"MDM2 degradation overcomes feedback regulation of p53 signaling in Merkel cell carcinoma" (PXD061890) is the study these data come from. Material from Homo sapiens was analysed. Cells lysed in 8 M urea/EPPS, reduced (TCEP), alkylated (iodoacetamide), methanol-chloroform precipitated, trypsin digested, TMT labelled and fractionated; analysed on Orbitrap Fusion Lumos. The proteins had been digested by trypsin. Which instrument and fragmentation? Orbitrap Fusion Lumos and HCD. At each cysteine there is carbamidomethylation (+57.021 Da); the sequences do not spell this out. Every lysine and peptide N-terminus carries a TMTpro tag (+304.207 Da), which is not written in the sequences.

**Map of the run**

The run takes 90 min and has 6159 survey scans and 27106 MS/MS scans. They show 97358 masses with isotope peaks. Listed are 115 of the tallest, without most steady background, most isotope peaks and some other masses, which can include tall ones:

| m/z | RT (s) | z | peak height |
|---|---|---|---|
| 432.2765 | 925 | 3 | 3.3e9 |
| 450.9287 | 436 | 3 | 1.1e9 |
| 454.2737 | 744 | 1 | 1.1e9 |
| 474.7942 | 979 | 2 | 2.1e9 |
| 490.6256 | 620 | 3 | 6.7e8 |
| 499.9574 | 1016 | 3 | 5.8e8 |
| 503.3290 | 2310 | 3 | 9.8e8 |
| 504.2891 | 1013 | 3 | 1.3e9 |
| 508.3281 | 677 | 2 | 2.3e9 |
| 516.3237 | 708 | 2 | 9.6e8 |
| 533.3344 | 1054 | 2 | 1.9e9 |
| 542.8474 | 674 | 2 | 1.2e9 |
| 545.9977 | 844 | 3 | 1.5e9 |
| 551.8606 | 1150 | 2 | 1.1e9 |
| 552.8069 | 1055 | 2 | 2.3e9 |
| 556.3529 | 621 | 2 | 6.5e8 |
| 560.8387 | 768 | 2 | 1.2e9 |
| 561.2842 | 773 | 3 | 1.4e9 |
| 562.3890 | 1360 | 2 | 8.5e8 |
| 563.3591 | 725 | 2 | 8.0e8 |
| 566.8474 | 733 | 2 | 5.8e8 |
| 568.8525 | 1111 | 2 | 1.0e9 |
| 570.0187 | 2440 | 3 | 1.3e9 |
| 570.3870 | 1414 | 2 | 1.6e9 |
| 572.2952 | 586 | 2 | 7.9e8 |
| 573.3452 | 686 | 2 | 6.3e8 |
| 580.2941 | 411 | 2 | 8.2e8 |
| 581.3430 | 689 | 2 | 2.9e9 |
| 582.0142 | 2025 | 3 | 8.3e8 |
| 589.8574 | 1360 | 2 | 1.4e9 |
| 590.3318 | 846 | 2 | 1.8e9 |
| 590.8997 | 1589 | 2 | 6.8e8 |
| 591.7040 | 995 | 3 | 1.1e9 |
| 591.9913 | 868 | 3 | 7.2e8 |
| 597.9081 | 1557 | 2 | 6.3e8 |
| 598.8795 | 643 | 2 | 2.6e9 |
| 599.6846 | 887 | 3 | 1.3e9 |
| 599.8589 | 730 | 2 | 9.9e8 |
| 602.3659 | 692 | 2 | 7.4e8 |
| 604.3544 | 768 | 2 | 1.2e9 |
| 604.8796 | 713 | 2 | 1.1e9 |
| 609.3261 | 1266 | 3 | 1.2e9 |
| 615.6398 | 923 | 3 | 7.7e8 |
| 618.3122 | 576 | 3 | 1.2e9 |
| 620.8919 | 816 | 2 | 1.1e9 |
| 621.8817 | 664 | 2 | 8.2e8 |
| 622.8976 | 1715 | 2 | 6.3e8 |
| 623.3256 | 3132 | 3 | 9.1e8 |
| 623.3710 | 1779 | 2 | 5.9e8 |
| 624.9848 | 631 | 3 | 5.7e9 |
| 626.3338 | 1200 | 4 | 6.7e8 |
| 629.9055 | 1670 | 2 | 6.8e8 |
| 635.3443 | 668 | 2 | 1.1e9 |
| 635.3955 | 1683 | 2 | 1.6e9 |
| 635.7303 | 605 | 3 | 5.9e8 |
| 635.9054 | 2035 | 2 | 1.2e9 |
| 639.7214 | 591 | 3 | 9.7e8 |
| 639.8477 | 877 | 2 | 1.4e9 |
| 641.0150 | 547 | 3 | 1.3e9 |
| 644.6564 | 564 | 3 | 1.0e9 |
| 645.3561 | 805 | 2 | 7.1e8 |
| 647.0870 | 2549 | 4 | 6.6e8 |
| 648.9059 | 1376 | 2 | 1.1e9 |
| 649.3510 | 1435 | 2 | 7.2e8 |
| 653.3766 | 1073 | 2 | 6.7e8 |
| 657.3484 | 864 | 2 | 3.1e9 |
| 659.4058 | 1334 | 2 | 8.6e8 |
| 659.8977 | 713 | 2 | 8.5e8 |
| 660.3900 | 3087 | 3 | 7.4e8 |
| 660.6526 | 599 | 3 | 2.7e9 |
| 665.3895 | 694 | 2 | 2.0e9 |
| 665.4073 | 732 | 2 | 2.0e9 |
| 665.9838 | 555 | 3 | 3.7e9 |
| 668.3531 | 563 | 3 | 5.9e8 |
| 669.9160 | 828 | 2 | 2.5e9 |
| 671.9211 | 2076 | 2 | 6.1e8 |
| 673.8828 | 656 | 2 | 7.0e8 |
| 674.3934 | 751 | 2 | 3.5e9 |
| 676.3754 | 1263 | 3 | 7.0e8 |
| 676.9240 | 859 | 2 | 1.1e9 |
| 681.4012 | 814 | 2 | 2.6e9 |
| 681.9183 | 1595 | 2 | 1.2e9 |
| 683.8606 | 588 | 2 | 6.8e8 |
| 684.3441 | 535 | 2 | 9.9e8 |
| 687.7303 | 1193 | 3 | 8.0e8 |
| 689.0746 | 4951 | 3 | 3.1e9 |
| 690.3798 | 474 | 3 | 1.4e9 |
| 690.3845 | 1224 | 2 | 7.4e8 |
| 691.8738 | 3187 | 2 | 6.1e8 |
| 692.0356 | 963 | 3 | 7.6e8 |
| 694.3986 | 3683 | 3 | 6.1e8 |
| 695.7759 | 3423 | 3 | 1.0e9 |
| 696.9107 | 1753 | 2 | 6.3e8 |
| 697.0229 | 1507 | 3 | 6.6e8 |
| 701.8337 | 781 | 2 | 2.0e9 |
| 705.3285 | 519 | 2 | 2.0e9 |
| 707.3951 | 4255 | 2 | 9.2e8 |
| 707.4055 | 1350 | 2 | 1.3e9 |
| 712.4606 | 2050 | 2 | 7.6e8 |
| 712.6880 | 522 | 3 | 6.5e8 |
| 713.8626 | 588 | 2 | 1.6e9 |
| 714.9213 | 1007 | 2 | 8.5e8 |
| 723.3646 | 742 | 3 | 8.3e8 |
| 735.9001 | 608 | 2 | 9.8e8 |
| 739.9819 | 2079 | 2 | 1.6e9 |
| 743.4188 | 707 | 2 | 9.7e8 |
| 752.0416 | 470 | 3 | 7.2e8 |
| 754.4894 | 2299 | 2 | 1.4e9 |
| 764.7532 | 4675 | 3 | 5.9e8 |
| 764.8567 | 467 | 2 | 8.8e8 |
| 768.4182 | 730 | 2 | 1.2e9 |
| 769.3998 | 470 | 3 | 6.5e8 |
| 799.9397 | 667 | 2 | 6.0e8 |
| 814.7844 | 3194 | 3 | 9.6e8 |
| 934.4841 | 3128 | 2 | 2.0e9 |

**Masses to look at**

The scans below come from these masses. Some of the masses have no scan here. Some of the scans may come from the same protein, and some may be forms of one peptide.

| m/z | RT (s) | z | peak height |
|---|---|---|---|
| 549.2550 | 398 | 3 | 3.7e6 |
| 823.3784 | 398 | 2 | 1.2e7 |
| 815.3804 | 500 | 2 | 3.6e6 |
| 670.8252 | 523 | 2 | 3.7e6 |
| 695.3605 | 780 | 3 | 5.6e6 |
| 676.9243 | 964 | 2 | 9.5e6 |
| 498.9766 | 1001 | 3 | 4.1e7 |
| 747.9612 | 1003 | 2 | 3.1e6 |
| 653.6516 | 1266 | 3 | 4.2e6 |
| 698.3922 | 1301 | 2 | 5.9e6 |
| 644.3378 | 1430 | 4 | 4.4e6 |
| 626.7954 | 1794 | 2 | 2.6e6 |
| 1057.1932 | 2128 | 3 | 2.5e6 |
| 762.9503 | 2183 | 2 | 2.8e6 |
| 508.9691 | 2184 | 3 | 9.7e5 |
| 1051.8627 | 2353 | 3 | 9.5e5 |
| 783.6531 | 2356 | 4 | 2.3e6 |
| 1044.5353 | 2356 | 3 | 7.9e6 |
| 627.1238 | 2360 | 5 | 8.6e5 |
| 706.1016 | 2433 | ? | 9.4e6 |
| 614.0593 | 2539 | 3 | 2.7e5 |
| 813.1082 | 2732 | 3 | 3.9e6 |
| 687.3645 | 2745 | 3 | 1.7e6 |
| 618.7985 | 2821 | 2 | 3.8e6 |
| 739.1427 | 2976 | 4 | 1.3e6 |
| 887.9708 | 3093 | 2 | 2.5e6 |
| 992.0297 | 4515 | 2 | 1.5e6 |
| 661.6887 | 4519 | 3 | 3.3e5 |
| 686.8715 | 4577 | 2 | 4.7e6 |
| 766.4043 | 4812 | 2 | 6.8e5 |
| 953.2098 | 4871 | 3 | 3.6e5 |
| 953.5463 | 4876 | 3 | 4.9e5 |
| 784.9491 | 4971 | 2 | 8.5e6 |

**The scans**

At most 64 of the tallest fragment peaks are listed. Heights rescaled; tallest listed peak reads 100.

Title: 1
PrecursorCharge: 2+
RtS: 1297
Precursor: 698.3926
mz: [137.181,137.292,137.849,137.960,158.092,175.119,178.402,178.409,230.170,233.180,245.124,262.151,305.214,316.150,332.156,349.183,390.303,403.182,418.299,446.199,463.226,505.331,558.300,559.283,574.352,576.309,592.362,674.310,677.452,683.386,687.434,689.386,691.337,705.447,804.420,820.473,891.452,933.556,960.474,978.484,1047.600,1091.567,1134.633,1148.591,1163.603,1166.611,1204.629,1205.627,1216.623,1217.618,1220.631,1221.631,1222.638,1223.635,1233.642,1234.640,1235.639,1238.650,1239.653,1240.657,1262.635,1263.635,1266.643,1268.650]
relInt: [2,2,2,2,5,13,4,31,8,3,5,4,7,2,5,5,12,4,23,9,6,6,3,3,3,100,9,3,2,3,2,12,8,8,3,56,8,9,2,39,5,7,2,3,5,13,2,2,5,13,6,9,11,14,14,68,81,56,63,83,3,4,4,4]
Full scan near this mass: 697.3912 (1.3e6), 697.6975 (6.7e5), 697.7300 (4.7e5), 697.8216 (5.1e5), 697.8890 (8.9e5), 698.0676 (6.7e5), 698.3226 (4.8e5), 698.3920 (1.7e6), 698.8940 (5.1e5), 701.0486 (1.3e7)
Peak annotations: 175.12 -> y1; 262.15 -> y2; 349.18 -> y3; 463.23 -> y4; 576.31 -> y5; 689.39 -> y6; 820.47 -> b4; 933.56 -> b5; 1047.60 -> b6; 1134.63 -> b7; 158.09 -> y1-NH3; 245.12 -> y2-NH3; 332.16 -> y3-NH3; 446.20 -> y4-NH3; 558.30 -> y5-H2O; 559.28 -> y5-NH3; 1204.63 -> b8-NH3; 305.21 -> intact tag; 1205.63 -> b8-NH3 iso1
Peptide matches: {"QHHILNSSR": "95%"}
Source protein: Mitogen-activated protein kinase-binding protein 1 (MAPKBP1, O60336)

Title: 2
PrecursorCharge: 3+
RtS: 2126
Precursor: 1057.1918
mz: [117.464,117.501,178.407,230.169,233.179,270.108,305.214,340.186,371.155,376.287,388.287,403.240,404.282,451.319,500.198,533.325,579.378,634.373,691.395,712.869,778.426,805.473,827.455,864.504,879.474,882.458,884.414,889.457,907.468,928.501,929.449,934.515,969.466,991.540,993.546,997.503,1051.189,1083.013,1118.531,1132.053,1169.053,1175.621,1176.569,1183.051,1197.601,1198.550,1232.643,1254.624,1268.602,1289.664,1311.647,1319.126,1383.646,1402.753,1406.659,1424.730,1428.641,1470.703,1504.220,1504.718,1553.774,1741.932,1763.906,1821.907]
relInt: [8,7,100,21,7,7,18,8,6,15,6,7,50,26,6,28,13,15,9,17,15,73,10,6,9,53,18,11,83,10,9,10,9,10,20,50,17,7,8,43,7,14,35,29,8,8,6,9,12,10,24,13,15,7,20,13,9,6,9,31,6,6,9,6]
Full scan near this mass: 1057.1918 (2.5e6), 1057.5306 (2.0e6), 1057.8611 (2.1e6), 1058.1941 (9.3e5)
Peak annotations: 451.32 -> y1; 579.38 -> y2; 805.47 -> y4; 403.24 -> y4^2; 1197.60 -> y8; 1254.62 -> y9; 1311.65 -> y10; 1424.73 -> y11; 712.87 -> y11^2; 1553.77 -> y12; 1763.91 -> y14; 882.46 -> y14^2; 997.50 -> y16^2; 1132.05 -> y19^2; 1268.60 -> y22^2; 1319.13 -> y23^2; 1383.65 -> y24^2; 404.28 -> b1; 533.33 -> b2; 634.37 -> b3; 691.40 -> b4; 778.43 -> b5; 907.47 -> b6; 1176.57 -> b9; 1406.66 -> b11; 889.46 -> b6-H2O; 376.29 -> a1; 879.47 -> a6; 1051.19 -> parent-H2O^3; 270.11 -> int(PGD); 340.19 -> int(EPL); 371.16 -> int(GSEP); 305.21 -> intact tag
Peptide matches: {"VETGSEPGDTEPLELGGPGAEPEQK with a potassium ion in place of a proton (+37.956 Da); the site is not settled": "90%"}
Source protein: Hypoxia up-regulated protein 1 (HYOU1, Q9Y4L1)

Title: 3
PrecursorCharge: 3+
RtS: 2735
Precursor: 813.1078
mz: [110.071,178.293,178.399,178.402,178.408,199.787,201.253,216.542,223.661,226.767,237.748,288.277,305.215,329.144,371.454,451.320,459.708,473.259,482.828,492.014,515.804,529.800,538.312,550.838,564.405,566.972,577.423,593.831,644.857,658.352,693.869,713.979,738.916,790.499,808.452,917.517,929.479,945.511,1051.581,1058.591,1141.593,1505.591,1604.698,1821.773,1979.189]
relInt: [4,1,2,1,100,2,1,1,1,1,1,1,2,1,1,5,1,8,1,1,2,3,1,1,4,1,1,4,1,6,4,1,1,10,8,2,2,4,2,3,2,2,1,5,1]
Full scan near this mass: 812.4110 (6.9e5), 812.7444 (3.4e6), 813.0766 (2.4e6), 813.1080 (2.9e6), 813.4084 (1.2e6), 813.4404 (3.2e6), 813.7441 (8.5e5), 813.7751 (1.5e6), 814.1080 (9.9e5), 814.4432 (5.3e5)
Peak annotations: 451.32 -> y1; 564.41 -> y2; 790.50 -> y4; 1051.58 -> y6; 808.45 -> b4; 945.51 -> b5; 473.26 -> b5^2; 1058.59 -> b6; 529.80 -> b6^2; 593.83 -> b7^2; 658.35 -> b8^2; 693.87 -> b9^2; 917.52 -> a5; 329.14 -> int(QEA); 110.07 -> H immonium; 305.22 -> intact tag
Peptide matches: {"FLNEHLQEACTPELK": "99%"}
Source protein: Activating signal cointegrator 1 complex subunit 3 (ASCC3, Q8N3C0)

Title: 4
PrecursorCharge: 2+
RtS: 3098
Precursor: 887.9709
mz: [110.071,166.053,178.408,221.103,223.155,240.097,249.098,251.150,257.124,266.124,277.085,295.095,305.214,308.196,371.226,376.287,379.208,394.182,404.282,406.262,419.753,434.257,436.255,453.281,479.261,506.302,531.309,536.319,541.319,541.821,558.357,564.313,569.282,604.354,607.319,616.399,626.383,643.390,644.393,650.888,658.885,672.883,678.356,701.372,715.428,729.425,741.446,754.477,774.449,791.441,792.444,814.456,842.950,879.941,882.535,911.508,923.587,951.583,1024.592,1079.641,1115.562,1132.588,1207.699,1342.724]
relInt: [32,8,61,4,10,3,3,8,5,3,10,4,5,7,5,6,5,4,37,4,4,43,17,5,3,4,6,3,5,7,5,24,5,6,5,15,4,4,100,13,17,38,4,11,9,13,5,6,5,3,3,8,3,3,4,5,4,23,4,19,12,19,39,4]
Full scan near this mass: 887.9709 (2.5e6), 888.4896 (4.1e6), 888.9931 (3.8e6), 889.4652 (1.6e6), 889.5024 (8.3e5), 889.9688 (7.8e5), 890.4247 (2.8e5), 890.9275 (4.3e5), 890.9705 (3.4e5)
Peak annotations: 166.05 -> y1; 295.10 -> y2; 404.28 -> b1; 558.36 -> b3; 754.48 -> b5; 882.54 -> b6; 277.09 -> y2-H2O; 376.29 -> a1; 305.21 -> intact tag
Peptide matches: {"VPGPVQQALQSAEM[Oxidation]": "65%"}
Source protein: Hypoxia up-regulated protein 1 (HYOU1, Q9Y4L1), if the peptide is right

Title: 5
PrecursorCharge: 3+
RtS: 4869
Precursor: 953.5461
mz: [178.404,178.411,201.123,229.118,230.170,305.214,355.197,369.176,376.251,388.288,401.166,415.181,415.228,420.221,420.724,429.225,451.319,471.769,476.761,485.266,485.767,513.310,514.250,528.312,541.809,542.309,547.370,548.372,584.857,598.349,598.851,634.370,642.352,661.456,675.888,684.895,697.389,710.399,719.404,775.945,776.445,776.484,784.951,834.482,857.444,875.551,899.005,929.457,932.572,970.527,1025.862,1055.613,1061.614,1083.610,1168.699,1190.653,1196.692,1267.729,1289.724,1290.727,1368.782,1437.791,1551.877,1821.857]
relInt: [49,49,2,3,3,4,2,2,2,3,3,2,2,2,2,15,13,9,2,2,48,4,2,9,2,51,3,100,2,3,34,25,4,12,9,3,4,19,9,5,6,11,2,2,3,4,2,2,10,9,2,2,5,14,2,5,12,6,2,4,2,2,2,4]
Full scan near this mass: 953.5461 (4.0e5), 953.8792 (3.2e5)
Peak annotations: 451.32 -> y1; 548.37 -> y2; 661.46 -> y3; 776.48 -> y4; 875.55 -> y5; 932.57 -> y6; 1061.61 -> y7; 1190.65 -> y8; 1289.72 -> y9; 376.25 -> b1; 513.31 -> b2; 642.35 -> b3; 857.44 -> b5; 429.23 -> b5^2; 970.53 -> b6; 485.77 -> b6^2; 1083.61 -> b7; 542.31 -> b7^2; 1196.69 -> b8; 598.85 -> b8^2; 1267.73 -> b9; 634.37 -> b9^2; 1368.78 -> b10; 684.90 -> b10^2; 784.95 -> b12^2; 834.48 -> b13^2; 899.01 -> b14^2; 420.22 -> b5-H2O^2; 476.76 -> b6-H2O^2; 675.89 -> b10-H2O^2; 1437.79 -> b11-H2O; 719.40 -> b11-H2O^2; 1551.88 -> b12-NH3; 775.95 -> b12-H2O^2; 776.45 -> b12-NH3^2; 1055.61 -> a7; 1168.70 -> a8; 201.12 -> int(SI); 229.12 -> int(VE); 401.17 -> int(EGVD); 415.18 -> int(VEEG); 305.21 -> intact tag; 420.72 -> b5-H2O^2 iso1; 1290.73 -> y9 iso1
Peptide matches: {"AHETNLLIATSIVEEGVDIPK picked at isotope +1": "99%"}
Source protein: Endoribonuclease Dicer (DICER1, Q9UPY3)

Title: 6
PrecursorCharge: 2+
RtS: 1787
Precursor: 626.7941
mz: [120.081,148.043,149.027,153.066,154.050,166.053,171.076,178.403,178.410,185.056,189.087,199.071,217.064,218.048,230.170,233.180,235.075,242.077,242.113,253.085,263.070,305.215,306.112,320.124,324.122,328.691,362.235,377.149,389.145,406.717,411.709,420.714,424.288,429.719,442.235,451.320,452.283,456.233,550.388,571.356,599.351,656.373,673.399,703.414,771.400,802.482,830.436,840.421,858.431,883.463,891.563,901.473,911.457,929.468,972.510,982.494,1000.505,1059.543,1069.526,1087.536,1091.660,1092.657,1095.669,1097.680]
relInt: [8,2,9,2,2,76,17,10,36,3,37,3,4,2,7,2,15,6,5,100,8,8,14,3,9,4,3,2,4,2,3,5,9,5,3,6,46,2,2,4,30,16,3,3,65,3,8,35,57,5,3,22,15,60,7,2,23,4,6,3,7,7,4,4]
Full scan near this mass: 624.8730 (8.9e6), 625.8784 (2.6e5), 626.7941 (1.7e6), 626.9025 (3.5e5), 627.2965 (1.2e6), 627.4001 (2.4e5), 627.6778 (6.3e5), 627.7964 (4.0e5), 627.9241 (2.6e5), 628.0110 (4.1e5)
Peak annotations: 166.05 -> y1; 253.09 -> y2; 324.12 -> y3; 452.28 -> b1; 599.35 -> b2; 656.37 -> b3; 771.40 -> b4; 858.43 -> b5; 929.47 -> b6; 1000.51 -> b7; 1087.54 -> b8; 148.04 -> y1-H2O; 189.09 -> y2-CH4SO; 235.08 -> y2-H2O; 306.11 -> y3-H2O; 377.15 -> y4-H2O; 840.42 -> b5-H2O; 911.46 -> b6-H2O; 982.49 -> b7-H2O; 1069.53 -> b8-H2O; 424.29 -> a1; 571.36 -> a2; 830.44 -> a5; 901.47 -> a6; 972.51 -> a7; 1059.54 -> a8; 320.12 -> int(FGD); 120.08 -> F immonium; 305.22 -> intact tag
Peptide matches: {"FFGDSAASM[Oxidation]": "99%"}
Source protein: Hypoxia up-regulated protein 1 (HYOU1, Q9Y4L1)

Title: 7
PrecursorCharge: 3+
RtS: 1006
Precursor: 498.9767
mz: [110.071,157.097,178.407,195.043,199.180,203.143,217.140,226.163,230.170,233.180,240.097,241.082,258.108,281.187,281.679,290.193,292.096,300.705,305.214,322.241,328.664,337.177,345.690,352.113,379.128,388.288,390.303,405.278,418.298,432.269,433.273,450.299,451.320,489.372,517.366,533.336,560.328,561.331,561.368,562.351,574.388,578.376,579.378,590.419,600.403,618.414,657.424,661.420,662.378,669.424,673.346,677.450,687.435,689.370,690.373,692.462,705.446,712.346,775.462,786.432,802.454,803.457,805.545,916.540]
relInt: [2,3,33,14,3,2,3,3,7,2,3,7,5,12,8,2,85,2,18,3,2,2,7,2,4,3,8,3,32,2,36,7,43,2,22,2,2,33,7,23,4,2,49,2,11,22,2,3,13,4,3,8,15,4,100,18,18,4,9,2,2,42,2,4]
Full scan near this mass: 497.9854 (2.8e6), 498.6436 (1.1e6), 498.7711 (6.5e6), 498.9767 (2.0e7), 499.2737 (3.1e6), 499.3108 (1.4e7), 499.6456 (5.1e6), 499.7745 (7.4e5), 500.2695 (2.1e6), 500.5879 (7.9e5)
Peak annotations: 451.32 -> y1; 226.16 -> y1^2; 579.38 -> y2; 290.19 -> y2^2; 692.46 -> y3; 805.55 -> y4; 433.27 -> b1; 561.33 -> b2; 690.37 -> b3; 803.46 -> b4; 916.54 -> b5; 561.37 -> y2-H2O; 562.35 -> y2-NH3; 281.68 -> y2-NH3^2; 673.35 -> b3-NH3; 786.43 -> b4-NH3; 405.28 -> a1; 533.34 -> a2; 662.38 -> a3; 775.46 -> a4; 240.10 -> int(QE-H2O); 258.11 -> int(QE); 305.21 -> intact tag
Peptide matches: {"QQELIQK": "99%"}
Source protein: ATP-dependent DNA helicase Q1 (RECQL, P46063)

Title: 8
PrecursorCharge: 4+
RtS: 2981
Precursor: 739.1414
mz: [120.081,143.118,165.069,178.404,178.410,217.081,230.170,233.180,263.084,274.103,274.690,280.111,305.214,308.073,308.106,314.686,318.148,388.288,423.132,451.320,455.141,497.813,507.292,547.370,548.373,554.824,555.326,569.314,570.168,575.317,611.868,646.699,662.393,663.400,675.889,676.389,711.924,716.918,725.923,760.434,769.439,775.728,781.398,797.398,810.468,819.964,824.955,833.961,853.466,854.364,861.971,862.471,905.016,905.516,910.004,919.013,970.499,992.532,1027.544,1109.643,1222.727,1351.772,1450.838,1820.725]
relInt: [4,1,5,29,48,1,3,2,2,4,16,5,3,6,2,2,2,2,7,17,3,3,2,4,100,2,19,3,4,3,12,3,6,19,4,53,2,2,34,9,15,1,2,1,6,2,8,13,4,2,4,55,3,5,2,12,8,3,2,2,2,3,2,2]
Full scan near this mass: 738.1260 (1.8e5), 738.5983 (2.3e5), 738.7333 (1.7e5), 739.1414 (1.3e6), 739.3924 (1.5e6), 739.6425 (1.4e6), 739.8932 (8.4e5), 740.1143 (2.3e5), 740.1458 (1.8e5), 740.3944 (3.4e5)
Peak annotations: 451.32 -> y1; 548.37 -> y2; 274.69 -> y2^2; 663.40 -> y3; 810.47 -> y4; 970.50 -> y5; 497.81 -> b4^2; 1109.64 -> b5; 555.33 -> b5^2; 1222.73 -> b6; 611.87 -> b6^2; 1351.77 -> b7; 676.39 -> b7^2; 1450.84 -> b8; 725.92 -> b8^2; 769.44 -> b9^2; 833.96 -> b10^2; 862.47 -> b11^2; 919.01 -> b12^2; 992.53 -> b13^2; 716.92 -> b8-H2O^2; 760.43 -> b9-H2O^2; 824.96 -> b10-H2O^2; 853.47 -> b11-H2O^2; 910.00 -> b12-H2O^2; 217.08 -> int(SE); 274.10 -> int(SEG); 280.11 -> int(CF-CO); 308.07 -> int(M[Oxidation]C); 308.11 -> int(CF); 318.15 -> int(GLM[Oxidation]); 423.13 -> int(CFD); 455.14 -> int(M[Oxidation]CF); 570.17 -> int(M[Oxidation]CFD); 120.08 -> F immonium; 305.21 -> intact tag
Peptide matches: {"KAGEDLEVSEGLM[Oxidation]CFDPK": "99%"}
Source protein: Activating signal cointegrator 1 complex subunit 3 (ASCC3, Q8N3C0)

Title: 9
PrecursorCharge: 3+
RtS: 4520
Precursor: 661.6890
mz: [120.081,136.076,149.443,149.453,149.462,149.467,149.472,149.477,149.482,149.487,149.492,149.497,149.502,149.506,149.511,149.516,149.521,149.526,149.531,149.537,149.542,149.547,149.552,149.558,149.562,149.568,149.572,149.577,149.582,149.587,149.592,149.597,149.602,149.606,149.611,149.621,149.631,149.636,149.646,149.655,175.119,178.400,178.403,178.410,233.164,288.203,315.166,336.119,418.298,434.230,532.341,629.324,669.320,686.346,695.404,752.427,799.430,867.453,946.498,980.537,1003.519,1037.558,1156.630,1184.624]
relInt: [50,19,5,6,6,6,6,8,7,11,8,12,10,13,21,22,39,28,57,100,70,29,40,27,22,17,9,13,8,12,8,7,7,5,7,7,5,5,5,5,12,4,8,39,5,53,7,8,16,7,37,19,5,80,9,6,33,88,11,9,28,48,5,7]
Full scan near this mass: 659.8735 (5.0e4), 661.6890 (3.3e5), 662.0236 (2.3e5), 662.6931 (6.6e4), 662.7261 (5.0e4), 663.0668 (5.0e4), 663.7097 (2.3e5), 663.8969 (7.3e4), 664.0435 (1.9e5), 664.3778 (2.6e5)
Peak annotations: 175.12 -> y1; 288.20 -> y2; 629.32 -> y5; 315.17 -> y5^2; 686.35 -> y6; 799.43 -> y7; 946.50 -> y8; 1003.52 -> y9; 418.30 -> b1; 532.34 -> b2; 695.40 -> b3; 752.43 -> b4; 867.45 -> b5; 980.54 -> b6; 1037.56 -> b7; 1184.62 -> b8; 669.32 -> y6-NH3; 1156.63 -> a8; 336.12 -> int(YGD); 120.08 -> F immonium; 136.08 -> Y immonium
Peptide matches: {"INYGDLGFLGPEDLR": "99%"}
Source protein: Hypoxia up-regulated protein 1 (HYOU1, Q9Y4L1)

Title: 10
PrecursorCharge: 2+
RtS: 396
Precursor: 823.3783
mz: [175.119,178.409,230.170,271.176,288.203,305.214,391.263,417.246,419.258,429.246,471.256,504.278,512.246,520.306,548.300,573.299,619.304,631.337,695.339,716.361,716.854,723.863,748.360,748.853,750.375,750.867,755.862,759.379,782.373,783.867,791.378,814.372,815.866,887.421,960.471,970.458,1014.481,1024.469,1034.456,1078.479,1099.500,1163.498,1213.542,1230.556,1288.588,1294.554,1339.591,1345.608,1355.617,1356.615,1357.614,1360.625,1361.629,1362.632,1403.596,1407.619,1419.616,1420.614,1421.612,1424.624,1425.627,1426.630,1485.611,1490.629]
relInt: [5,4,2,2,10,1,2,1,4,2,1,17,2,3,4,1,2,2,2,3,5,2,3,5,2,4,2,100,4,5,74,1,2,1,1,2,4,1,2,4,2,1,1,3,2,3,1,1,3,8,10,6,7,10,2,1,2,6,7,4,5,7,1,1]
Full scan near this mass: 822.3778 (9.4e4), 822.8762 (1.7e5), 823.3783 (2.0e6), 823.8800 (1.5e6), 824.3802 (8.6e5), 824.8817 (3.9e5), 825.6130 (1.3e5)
Peak annotations: 175.12 -> y1; 288.20 -> y2; 417.25 -> y3; 504.28 -> y4; 619.30 -> y5; 419.26 -> b1; 548.30 -> b2; 695.34 -> b3; 271.18 -> y2-NH3; 887.42 -> y8-CH4SO; 1034.46 -> y9-CH4SO; 1163.50 -> y10-CH4SO; 631.34 -> b3-CH4SO; 1078.48 -> b7-CH4SO; 1294.55 -> b9-CH4SO; 391.26 -> a1; 520.31 -> a2; 791.38 -> parent-CH4SO^2; 814.37 -> parent-H2O^2; 305.21 -> intact tag
Peptide matches: {"NEM[Oxidation]QGM[Oxidation]DSELR": "90%"}
Source protein: Endoribonuclease Dicer (DICER1, Q9UPY3)

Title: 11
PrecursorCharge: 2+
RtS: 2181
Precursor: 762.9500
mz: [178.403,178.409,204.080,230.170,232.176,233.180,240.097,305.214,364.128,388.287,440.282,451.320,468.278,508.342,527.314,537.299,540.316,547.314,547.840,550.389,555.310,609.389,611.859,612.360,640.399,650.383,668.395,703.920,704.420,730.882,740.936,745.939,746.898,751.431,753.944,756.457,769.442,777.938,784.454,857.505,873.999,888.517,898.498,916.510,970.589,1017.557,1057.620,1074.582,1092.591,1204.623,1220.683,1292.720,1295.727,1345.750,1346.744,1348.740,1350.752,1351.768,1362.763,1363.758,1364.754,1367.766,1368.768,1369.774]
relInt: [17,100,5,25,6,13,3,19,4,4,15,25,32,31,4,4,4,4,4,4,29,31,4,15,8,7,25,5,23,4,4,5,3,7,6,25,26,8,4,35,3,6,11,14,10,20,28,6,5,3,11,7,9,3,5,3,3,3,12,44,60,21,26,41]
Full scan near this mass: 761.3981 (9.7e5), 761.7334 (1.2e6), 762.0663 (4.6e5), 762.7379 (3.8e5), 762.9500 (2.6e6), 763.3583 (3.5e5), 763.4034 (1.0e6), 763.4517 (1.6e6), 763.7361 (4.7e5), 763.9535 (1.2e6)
Peak annotations: 451.32 -> y1; 508.34 -> y2; 609.39 -> y3; 756.46 -> y4; 857.51 -> y5; 970.59 -> y6; 1057.62 -> y7; 468.28 -> b1; 555.31 -> b2; 668.40 -> b3; 769.44 -> b4; 916.51 -> b5; 1017.56 -> b6; 1074.58 -> b7; 537.30 -> b2-H2O; 650.38 -> b3-H2O; 751.43 -> b4-H2O; 898.50 -> b5-H2O; 440.28 -> a1; 527.31 -> a2; 640.40 -> a3; 888.52 -> a5; 753.94 -> parent-H2O^2; 305.21 -> intact tag
Peptide matches: {"YSITFTGK": "99%"}
Source protein: Spondin-2 (SPON2, Q9BUD6)

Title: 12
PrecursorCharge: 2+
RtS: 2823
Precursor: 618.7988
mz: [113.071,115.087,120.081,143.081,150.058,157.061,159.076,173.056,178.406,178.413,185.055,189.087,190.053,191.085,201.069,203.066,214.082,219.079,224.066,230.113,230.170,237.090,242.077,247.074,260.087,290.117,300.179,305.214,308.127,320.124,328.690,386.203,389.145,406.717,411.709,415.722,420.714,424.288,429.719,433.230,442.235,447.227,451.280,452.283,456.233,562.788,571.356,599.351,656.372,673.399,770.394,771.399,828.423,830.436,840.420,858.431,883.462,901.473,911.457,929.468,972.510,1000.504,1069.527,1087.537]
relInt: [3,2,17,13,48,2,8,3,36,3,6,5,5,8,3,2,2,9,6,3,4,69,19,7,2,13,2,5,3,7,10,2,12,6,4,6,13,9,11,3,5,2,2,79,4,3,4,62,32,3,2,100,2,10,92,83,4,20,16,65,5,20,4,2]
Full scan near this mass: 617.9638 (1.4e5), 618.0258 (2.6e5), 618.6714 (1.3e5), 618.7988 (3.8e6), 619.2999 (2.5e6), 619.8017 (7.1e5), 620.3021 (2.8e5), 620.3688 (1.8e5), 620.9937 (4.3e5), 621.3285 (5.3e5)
Compared with scan 6, this peptide measures about 15.99 Da lighter. Recurring here: that scan's b1, b2, b3, b4, b5, b6, b7 and b8. Shifted by that mass: that scan's y1 to 150.06, y2 to 237.09, y3 to 308.13.
Peak annotations: 150.06 -> y1; 237.09 -> y2; 308.13 -> y3; 452.28 -> b1; 599.35 -> b2; 656.37 -> b3; 771.40 -> b4; 858.43 -> b5; 929.47 -> b6; 1000.50 -> b7; 1087.54 -> b8; 219.08 -> y2-H2O; 290.12 -> y3-H2O; 840.42 -> b5-H2O; 911.46 -> b6-H2O; 1069.53 -> b8-H2O; 424.29 -> a1; 571.36 -> a2; 830.44 -> a5; 901.47 -> a6; 972.51 -> a7; 115.09 -> int(AA-CO); 143.08 -> int(AA); 159.08 -> int(SA); 173.06 -> int(GD); 185.06 -> int(DS-H2O); 203.07 -> int(DS); 230.11 -> int(SAA); 242.08 -> int(GDS-H2O); 260.09 -> int(GDS); 320.12 -> int(FGD); 120.08 -> F immonium; 305.21 -> intact tag
Peptide matches: {"FFGDSAASM": "99%"}
Source protein: Hypoxia up-regulated protein 1 (HYOU1, Q9Y4L1)

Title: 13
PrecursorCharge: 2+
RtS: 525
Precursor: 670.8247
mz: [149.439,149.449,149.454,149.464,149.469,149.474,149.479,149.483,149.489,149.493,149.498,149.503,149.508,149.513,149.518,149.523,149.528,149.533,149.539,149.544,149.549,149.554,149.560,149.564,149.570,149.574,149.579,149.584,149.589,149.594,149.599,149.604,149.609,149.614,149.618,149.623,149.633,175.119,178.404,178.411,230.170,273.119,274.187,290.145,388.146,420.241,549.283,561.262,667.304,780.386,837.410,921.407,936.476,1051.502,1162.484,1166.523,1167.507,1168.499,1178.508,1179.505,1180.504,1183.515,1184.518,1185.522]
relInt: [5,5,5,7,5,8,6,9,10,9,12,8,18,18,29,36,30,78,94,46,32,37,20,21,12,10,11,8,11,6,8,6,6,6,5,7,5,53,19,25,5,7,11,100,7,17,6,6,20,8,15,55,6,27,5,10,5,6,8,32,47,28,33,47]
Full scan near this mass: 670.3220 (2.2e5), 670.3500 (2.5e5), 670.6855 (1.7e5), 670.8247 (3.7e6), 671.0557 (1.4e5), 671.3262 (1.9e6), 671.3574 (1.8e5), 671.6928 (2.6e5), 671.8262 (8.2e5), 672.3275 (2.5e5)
Peak annotations: 175.12 -> y1; 290.15 -> y2; 561.26 -> y5; 921.41 -> y8; 420.24 -> b1; 667.30 -> b3; 780.39 -> b4; 837.41 -> b5; 936.48 -> b6; 1051.50 -> b7; 1166.52 -> b8; 273.12 -> y2-NH3; 388.15 -> y3-NH3
Peptide matches: {"DSCIGVDDR": "99%"}
Source protein: SPRY domain-containing protein 4 (SPRYD4, Q8WW59)

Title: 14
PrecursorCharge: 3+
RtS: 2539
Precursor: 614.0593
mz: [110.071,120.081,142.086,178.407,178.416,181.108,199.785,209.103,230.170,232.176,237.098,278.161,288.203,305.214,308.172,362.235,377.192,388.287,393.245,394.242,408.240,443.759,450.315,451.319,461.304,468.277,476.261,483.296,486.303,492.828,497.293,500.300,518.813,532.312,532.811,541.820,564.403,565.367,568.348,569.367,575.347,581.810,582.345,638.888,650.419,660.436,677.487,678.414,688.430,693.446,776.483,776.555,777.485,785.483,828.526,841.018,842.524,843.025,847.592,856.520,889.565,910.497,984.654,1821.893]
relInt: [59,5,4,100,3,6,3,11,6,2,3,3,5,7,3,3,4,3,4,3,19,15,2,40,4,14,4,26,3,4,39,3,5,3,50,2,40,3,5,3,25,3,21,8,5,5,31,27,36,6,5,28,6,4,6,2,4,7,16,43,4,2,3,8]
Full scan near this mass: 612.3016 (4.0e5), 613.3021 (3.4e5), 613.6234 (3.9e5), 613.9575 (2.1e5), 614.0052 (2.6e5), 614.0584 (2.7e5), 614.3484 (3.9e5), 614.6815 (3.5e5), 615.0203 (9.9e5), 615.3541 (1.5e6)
Peak annotations: 451.32 -> y1; 564.40 -> y2; 677.49 -> y3; 776.56 -> y4; 847.59 -> y5; 984.65 -> y6; 492.83 -> y6^2; 362.24 -> b1; 461.30 -> b2; 575.35 -> b3; 688.43 -> b4; 785.48 -> b5; 856.52 -> b6; 497.29 -> b7^2; 532.81 -> b8^2; 582.35 -> b9^2; 638.89 -> b10^2; 660.44 -> a4; 828.53 -> a6; 181.11 -> int(AH-CO); 209.10 -> int(AH); 308.17 -> int(HAV); 377.19 -> int(PAHA); 476.26 -> int(PAHAV); 110.07 -> H immonium; 305.21 -> intact tag
Peptide matches: {"GVNLPAHAVIIK": "99%"}
Source protein: Activating signal cointegrator 1 complex subunit 3 (ASCC3, Q8N3C0)

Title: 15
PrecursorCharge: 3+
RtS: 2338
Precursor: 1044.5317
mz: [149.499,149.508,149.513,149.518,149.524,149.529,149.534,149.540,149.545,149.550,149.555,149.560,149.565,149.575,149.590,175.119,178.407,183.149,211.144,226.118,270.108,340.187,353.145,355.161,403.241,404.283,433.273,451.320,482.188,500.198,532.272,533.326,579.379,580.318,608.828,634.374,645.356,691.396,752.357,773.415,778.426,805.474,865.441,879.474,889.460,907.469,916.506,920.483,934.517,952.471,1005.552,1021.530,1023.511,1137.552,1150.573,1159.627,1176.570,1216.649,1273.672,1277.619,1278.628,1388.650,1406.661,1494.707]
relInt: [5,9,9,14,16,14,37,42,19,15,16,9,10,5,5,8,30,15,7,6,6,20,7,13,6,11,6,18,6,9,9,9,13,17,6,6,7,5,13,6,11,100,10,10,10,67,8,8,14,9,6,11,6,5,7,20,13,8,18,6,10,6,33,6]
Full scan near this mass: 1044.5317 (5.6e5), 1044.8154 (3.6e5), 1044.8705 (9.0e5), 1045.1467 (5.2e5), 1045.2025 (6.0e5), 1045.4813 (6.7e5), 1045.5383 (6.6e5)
Relative to scan 2, the neutral mass is about 37.98 Da lighter. The peaks in common include that scan's b5, b6, b9, b11, y1, y2, y4 and y4^2. Moved by the same mass: that scan's y8 to 1159.63, y9 to 1216.65, y10 to 1273.67.
Peak annotations: 451.32 -> y1; 579.38 -> y2; 805.47 -> y4; 403.24 -> y4^2; 934.52 -> y5; 1005.55 -> y6; 1159.63 -> y8; 580.32 -> y8^2; 1216.65 -> y9; 608.83 -> y9^2; 1273.67 -> y10; 404.28 -> b1; 533.33 -> b2; 634.37 -> b3; 691.40 -> b4; 778.43 -> b5; 907.47 -> b6; 1176.57 -> b9; 1277.62 -> b10; 1406.66 -> b11; 916.51 -> y5-H2O; 889.46 -> b6-H2O; 1388.65 -> b11-H2O; 879.47 -> a6; 183.15 -> int(PL-CO); 211.14 -> int(PL); 226.12 -> int(PGA); 270.11 -> int(PGD); 340.19 -> int(EPL); 355.16 -> int(PEQ); 500.20 -> int(PGDTE); 1278.63 -> b10 iso1
Peptide matches: {"VETGSEPGDTEPLELGGPGAEPEQK": "99%"}
Source protein: Hypoxia up-regulated protein 1 (HYOU1, Q9Y4L1)

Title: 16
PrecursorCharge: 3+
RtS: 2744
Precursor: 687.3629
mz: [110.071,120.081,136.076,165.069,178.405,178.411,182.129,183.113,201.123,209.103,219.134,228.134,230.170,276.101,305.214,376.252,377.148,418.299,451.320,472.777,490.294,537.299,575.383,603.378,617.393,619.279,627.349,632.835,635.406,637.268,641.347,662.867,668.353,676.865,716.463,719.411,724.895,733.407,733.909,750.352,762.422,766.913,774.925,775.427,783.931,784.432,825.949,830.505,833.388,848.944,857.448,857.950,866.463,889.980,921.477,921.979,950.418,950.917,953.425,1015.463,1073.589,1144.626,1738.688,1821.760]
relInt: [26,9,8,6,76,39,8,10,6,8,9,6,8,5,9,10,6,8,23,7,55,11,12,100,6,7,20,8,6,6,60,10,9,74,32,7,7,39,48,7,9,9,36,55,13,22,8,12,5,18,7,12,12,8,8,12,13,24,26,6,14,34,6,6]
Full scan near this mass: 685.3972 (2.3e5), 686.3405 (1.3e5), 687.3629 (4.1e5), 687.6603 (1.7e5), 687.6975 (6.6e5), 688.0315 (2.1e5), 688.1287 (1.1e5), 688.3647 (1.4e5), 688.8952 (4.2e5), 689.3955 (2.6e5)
Peak annotations: 219.13 -> y2; 376.25 -> b1; 490.29 -> b2; 603.38 -> b3; 716.46 -> b4; 830.51 -> b5; 1073.59 -> b7; 1144.63 -> b8; 641.35 -> b9^2; 676.87 -> b10^2; 733.41 -> b11^2; 783.93 -> b12^2; 857.45 -> b13^2; 921.48 -> b14^2; 201.12 -> y2-H2O; 632.84 -> b9-NH3^2; 668.35 -> b10-NH3^2; 724.90 -> b11-NH3^2; 774.93 -> b12-H2O^2; 575.38 -> a3; 209.10 -> int(AH); 228.13 -> int(NL); 276.10 -> int(M[Oxidation]Q); 377.15 -> int(TM[Oxidation]Q); 110.07 -> H immonium; 305.21 -> intact tag; 733.91 -> b11^2 iso1; 775.43 -> b12-H2O^2 iso1; 784.43 -> b12^2 iso1; 857.95 -> b13^2 iso1; 921.98 -> b14^2 iso1
Peptide matches: {"ANLLNNEAHAITM[Oxidation]QVT": "99%"}
Source protein: ATP-dependent DNA helicase Q1 (RECQL, P46063)

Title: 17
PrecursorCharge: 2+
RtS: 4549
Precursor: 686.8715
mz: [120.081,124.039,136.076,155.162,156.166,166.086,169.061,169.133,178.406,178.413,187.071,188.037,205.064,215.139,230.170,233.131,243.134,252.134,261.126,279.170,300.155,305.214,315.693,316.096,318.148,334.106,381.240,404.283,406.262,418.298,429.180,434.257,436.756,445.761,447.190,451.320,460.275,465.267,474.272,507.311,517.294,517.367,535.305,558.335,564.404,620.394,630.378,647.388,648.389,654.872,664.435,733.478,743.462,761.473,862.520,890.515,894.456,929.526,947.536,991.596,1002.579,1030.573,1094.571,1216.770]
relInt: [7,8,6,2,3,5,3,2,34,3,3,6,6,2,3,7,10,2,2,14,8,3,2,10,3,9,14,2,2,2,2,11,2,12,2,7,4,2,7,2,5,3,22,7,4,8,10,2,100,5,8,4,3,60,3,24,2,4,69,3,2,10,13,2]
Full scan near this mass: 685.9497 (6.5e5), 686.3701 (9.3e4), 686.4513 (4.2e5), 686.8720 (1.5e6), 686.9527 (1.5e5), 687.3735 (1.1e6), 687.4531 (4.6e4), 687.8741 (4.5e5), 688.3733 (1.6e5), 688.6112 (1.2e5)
Peak annotations: 166.09 -> y1; 279.17 -> y2; 434.26 -> b1; 535.31 -> b2; 648.39 -> b3; 761.47 -> b4; 890.52 -> b5; 947.54 -> b6; 1094.57 -> b7; 517.29 -> b2-H2O; 630.38 -> b3-H2O; 743.46 -> b4-H2O; 929.53 -> b6-H2O; 1030.57 -> b7-CH4SO; 406.26 -> a1; 507.31 -> a2; 620.39 -> a3; 733.48 -> a4; 862.52 -> a5; 654.87 -> parent-CH4SO^2; 169.06 -> int(EG-H2O); 187.07 -> int(EG); 205.06 -> int(GM[Oxidation]); 215.14 -> int(TL); 233.13 -> int(M[Oxidation]L-CO); 243.13 -> int(LE); 261.13 -> int(M[Oxidation]L); 300.16 -> int(LEG); 316.10 -> int(EGM[Oxidation]-H2O); 318.15 -> int(GM[Oxidation]L); 334.11 -> int(EGM[Oxidation]); 447.19 -> int(LEGM[Oxidation]); 120.08 -> F immonium; 305.21 -> intact tag
Peptide matches: {"ETLLEGM[Oxidation]LF": "99%"}
Source protein: Low density lipoprotein receptor adapter protein 1 (LDLRAP1, Q5SW96)

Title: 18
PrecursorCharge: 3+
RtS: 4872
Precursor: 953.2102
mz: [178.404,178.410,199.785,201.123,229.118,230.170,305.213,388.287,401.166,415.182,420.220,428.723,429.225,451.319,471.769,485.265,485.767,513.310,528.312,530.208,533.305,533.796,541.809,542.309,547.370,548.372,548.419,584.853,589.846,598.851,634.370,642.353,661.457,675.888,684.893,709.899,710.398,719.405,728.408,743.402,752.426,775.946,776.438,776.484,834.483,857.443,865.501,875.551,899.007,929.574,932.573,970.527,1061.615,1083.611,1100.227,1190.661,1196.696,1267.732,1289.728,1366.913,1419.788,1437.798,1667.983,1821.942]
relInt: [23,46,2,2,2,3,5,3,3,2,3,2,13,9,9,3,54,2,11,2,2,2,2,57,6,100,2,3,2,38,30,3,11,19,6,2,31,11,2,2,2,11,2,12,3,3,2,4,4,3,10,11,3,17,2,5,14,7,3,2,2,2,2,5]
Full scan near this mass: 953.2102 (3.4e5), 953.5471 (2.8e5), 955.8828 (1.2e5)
Peak annotations: 451.32 -> y1; 548.37 -> y2; 661.46 -> y3; 776.48 -> y4; 875.55 -> y5; 932.57 -> y6; 1061.62 -> y7; 1190.66 -> y8; 1289.73 -> y9; 513.31 -> b2; 642.35 -> b3; 743.40 -> b4; 857.44 -> b5; 429.23 -> b5^2; 970.53 -> b6; 485.77 -> b6^2; 1083.61 -> b7; 542.31 -> b7^2; 1196.70 -> b8; 598.85 -> b8^2; 1267.73 -> b9; 634.37 -> b9^2; 684.89 -> b10^2; 728.41 -> b11^2; 834.48 -> b13^2; 899.01 -> b14^2; 420.22 -> b5-H2O^2; 533.31 -> b7-H2O^2; 533.80 -> b7-NH3^2; 589.85 -> b8-H2O^2; 675.89 -> b10-H2O^2; 1437.80 -> b11-H2O; 719.41 -> b11-H2O^2; 775.95 -> b12-H2O^2; 776.44 -> b12-NH3^2; 201.12 -> int(SI); 229.12 -> int(VE); 401.17 -> int(EGVD); 415.18 -> int(VEEG); 305.21 -> intact tag
Peptide matches: {"AHETNLLIATSIVEEGVDIPK": "99%"}
Source protein: Endoribonuclease Dicer (DICER1, Q9UPY3)

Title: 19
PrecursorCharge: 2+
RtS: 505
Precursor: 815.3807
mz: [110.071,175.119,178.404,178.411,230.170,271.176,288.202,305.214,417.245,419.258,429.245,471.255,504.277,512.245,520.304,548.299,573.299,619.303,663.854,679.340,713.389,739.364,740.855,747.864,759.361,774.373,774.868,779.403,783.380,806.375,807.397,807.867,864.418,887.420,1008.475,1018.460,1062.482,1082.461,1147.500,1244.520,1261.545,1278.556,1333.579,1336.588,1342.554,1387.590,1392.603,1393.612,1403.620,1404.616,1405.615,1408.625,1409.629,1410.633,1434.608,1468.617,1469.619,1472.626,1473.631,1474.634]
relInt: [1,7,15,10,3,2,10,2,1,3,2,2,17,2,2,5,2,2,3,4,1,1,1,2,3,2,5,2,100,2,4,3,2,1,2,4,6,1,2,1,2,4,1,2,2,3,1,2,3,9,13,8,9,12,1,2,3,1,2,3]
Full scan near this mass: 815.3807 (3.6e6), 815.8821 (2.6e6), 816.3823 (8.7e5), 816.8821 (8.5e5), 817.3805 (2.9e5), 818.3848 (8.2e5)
Compared with scan 10, this peptide measures about 16.00 Da lighter. Shared peaks include that scan's b1, b2, y1, y2, y3, y4 and y5. Moved by the same mass: that scan's b3 to 679.34.
Peak annotations: 175.12 -> y1; 288.20 -> y2; 417.25 -> y3; 504.28 -> y4; 619.30 -> y5; 1082.46 -> y9; 419.26 -> b1; 548.30 -> b2; 679.34 -> b3; 807.40 -> b4; 864.42 -> b5; 1342.55 -> b9; 271.18 -> y2-NH3; 759.36 -> y7-CH4SO; 887.42 -> y8-CH4SO; 1018.46 -> y9-CH4SO; 1147.50 -> y10-CH4SO; 1062.48 -> b7-CH4SO; 1278.56 -> b9-CH4SO; 520.30 -> a2; 779.40 -> a4; 783.38 -> parent-CH4SO^2; 806.38 -> parent-H2O^2; 305.21 -> intact tag
Peptide matches: {"NEMQGM[Oxidation]DSELR": "99%"}
Source protein: Endoribonuclease Dicer (DICER1, Q9UPY3)

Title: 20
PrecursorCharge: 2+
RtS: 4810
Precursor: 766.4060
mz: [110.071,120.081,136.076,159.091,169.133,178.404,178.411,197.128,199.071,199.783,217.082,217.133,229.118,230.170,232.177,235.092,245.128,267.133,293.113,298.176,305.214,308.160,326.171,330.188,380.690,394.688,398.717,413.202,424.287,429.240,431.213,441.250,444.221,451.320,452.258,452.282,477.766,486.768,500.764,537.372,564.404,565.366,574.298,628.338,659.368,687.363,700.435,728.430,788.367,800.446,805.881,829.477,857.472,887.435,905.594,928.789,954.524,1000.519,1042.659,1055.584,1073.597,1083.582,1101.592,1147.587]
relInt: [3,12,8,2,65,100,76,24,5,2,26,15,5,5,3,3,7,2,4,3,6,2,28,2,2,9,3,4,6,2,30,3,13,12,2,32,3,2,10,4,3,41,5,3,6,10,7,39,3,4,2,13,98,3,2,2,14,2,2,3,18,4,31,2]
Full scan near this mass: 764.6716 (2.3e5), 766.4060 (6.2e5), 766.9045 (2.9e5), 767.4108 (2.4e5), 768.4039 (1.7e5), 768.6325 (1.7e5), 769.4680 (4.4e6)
Peak annotations: 235.09 -> y2; 431.21 -> y4; 452.28 -> b1; 565.37 -> b2; 728.43 -> b3; 857.47 -> b4; 954.52 -> b5; 1101.59 -> b6; 217.08 -> y2-H2O; 413.20 -> y4-H2O; 1083.58 -> b6-H2O; 424.29 -> a1; 537.37 -> a2; 700.44 -> a3; 829.48 -> a4; 1073.60 -> a6; 169.13 -> int(PV-CO); 197.13 -> int(PV); 217.13 -> int(PF-CO); 229.12 -> int(VE); 245.13 -> int(PF); 293.11 -> int(YE); 308.16 -> int(PVE-H2O); 326.17 -> int(PVE); 441.25 -> int(PFPV); 120.08 -> F immonium; 136.08 -> Y immonium; 305.21 -> intact tag
Peptide matches: {"FLYEPFPVES": "99%"}
Source protein: Activating signal cointegrator 1 complex subunit 3 (ASCC3, Q8N3C0)

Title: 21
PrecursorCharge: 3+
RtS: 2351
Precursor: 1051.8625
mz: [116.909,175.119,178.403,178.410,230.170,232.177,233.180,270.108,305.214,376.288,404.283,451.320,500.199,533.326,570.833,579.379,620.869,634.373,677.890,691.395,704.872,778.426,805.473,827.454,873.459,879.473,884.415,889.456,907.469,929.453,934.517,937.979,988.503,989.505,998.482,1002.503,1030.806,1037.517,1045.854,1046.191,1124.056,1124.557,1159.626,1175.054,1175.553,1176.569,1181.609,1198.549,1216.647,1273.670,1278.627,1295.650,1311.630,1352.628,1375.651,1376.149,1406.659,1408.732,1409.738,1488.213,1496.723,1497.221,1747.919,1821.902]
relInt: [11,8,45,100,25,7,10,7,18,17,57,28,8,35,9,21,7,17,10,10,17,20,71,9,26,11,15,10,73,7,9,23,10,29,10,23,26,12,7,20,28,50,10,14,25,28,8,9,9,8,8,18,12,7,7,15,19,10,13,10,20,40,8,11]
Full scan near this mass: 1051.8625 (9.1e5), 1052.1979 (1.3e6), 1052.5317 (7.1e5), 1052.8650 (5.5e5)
Peak annotations: no assignments
Peptide matches: unknown

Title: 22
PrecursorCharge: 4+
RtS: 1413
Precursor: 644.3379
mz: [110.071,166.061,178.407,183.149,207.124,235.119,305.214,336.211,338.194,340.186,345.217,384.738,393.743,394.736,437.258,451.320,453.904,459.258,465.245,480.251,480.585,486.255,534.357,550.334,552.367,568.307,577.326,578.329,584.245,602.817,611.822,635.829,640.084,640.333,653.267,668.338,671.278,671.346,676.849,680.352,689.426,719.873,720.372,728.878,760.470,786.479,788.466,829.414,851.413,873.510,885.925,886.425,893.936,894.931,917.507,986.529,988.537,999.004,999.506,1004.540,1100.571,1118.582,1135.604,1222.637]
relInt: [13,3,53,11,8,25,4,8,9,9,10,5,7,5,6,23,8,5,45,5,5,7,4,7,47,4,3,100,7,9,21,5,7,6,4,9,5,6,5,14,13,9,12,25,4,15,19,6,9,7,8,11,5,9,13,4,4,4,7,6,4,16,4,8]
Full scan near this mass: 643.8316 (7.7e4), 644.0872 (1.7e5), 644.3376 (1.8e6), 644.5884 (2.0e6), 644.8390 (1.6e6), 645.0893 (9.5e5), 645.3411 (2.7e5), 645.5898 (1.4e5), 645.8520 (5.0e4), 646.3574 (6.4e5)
Peak annotations: 451.32 -> y1; 552.37 -> y2; 689.43 -> y3; 345.22 -> y3^2; 786.48 -> y4; 393.74 -> y4^2; 873.51 -> y5; 437.26 -> y5^2; 988.54 -> y6; 1135.60 -> y7; 568.31 -> y7^2; 1222.64 -> y8; 611.82 -> y8^2; 680.35 -> y9^2; 453.90 -> y9^3; 728.88 -> y10^2; 486.26 -> y10^3; 829.41 -> y12^2; 893.94 -> y13^2; 999.00 -> y15^2; 465.25 -> b1; 578.33 -> b2; 788.47 -> b4; 917.51 -> b5; 1004.54 -> b6; 1118.58 -> b7; 676.85 -> b9^2; 720.37 -> b10^2; 851.41 -> b12^2; 894.93 -> b13^2; 534.36 -> y2-H2O; 336.21 -> y3-H2O^2; 384.74 -> y4-H2O^2; 602.82 -> y8-H2O^2; 671.35 -> y9-H2O^2; 719.87 -> y10-H2O^2; 986.53 -> b6-H2O; 1100.57 -> b7-H2O; 668.34 -> b9-NH3^2; 885.93 -> b13-H2O^2; 886.43 -> b13-NH3^2; 550.33 -> a2; 760.47 -> a4; 640.08 -> parent-NH3^4; 207.12 -> int(PH-CO); 235.12 -> int(PH); 340.19 -> int(PIE); 584.25 -> int(PHSFD); 671.28 -> int(PHSFDS); 110.07 -> H immonium; 305.21 -> intact tag; 640.33 -> parent-NH3^4 iso1; 999.51 -> y15^2 iso1
Peptide matches: {"CLPIESNPHSFDSPHTK": "99%"}
Source protein: Activating signal cointegrator 1 complex subunit 3 (ASCC3, Q8N3C0)

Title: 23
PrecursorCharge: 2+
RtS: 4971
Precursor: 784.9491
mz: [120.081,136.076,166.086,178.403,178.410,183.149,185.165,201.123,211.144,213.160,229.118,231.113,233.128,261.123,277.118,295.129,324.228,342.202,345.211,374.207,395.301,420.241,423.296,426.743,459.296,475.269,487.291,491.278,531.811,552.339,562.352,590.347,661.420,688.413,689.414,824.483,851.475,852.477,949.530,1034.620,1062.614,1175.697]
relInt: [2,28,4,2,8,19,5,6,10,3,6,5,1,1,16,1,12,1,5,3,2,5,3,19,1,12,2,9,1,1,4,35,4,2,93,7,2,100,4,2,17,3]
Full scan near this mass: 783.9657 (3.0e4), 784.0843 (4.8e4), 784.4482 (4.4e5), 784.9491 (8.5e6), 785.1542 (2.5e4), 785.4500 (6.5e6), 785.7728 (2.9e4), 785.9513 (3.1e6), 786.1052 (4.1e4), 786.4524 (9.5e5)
Peak annotations: 166.09 -> y1; 295.13 -> y2; 420.24 -> b1; 491.28 -> b2; 590.35 -> b3; 689.41 -> b4; 852.48 -> b5; 949.53 -> b6; 1062.61 -> b7; 1175.70 -> b8; 277.12 -> y2-H2O; 562.35 -> a3; 661.42 -> a4; 824.48 -> a5; 1034.62 -> a7; 183.15 -> int(PI-CO); 185.17 -> int(LV-CO); 201.12 -> int(VE-CO); 211.14 -> int(PI); 213.16 -> int(LV); 229.12 -> int(VE); 233.13 -> int(YP-CO); 261.12 -> int(YP); 324.23 -> int(PIL); 342.20 -> int(LVE); 374.21 -> int(YPI); 423.30 -> int(PILV); 487.29 -> int(YPIL); 552.34 -> int(PILVE); 120.08 -> F immonium; 136.08 -> Y immonium
Peptide matches: {"DAVVYPILVEF": "99%"}
Source protein: Hypoxia up-regulated protein 1 (HYOU1, Q9Y4L1)

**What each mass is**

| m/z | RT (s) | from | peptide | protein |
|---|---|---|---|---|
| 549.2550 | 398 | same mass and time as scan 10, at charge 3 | NEM[Oxidation]QGM[Oxidation]DSELR | DICER1 |
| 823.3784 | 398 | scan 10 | NEM[Oxidation]QGM[Oxidation]DSELR | DICER1 |
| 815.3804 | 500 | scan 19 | NEMQGM[Oxidation]DSELR | DICER1 |
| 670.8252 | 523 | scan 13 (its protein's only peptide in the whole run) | DSCIGVDDR | SPRYD4 (rests on one peptide) |
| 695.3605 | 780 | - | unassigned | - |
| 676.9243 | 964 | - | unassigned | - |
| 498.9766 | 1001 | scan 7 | QQELIQK | RECQL |
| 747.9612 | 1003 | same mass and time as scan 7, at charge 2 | QQELIQK | RECQL |
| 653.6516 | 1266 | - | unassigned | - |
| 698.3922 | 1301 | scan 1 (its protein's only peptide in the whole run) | QHHILNSSR | MAPKBP1 (rests on one peptide) |
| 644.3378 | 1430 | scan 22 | CLPIESNPHSFDSPHTK | ASCC3 |
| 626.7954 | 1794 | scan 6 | FFGDSAASM[Oxidation] | HYOU1 |
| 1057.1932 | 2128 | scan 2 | VETGSEPGDTEPLELGGPGAEPEQK plus a potassium ion in place of a proton (+37.956 Da), site not determined | HYOU1 |
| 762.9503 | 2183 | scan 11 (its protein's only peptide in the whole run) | YSITFTGK | SPON2 (rests on one peptide) |
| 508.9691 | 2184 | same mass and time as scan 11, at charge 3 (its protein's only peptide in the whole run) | YSITFTGK | SPON2 (rests on one peptide) |
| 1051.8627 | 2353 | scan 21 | unassigned | - |
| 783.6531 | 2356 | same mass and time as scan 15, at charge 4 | VETGSEPGDTEPLELGGPGAEPEQK | HYOU1 |
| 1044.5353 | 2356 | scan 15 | VETGSEPGDTEPLELGGPGAEPEQK | HYOU1 |
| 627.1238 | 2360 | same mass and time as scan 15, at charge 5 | VETGSEPGDTEPLELGGPGAEPEQK | HYOU1 |
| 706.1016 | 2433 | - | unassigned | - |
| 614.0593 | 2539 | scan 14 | GVNLPAHAVIIK | ASCC3 |
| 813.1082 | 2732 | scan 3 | FLNEHLQEACTPELK | ASCC3 |
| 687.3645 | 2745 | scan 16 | ANLLNNEAHAITM[Oxidation]QVT | RECQL |
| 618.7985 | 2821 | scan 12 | FFGDSAASM | HYOU1 |
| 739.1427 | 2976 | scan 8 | KAGEDLEVSEGLM[Oxidation]CFDPK | ASCC3 |
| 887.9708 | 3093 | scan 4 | VPGPVQQALQSAEM[Oxidation] (uncertain) | HYOU1, if the peptide is right |
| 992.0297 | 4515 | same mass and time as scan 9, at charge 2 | INYGDLGFLGPEDLR | HYOU1 |
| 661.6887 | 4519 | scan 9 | INYGDLGFLGPEDLR | HYOU1 |
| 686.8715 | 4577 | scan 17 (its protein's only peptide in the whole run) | ETLLEGM[Oxidation]LF | LDLRAP1 (rests on one peptide) |
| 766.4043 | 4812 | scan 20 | FLYEPFPVES | ASCC3 |
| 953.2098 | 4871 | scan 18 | AHETNLLIATSIVEEGVDIPK | DICER1 |
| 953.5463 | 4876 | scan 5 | AHETNLLIATSIVEEGVDIPK picked at isotope +1 | DICER1 |
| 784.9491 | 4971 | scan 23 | DAVVYPILVEF | HYOU1 |

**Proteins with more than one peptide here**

- Scans 2, 6, 9, 12, 15 and 23: 4 peptides of Hypoxia up-regulated protein 1 (HYOU1, Q9Y4L1). These scans cover residues 80-88, 439-449, 495-509 and 960-984 of its 999 residues. Scan 4 may belong here too.
- Scans 3, 8, 14, 20 and 22: 5 peptides of Activating signal cointegrator 1 complex subunit 3 (ASCC3, Q8N3C0). These scans cover residues 199-213, 353-370, 815-826, 1716-1725 and 1874-1890 of its 2202 residues.
- Scans 5, 10, 18 and 19: 2 peptides of Endoribonuclease Dicer (DICER1, Q9UPY3). These scans cover residues 510-530 and 1780-1790 of its 1922 residues.
- Scans 7 and 16: 2 peptides of ATP-dependent DNA helicase Q1 (RECQL, P46063). These scans cover residues 32-38 and 576-591 of its 649 residues.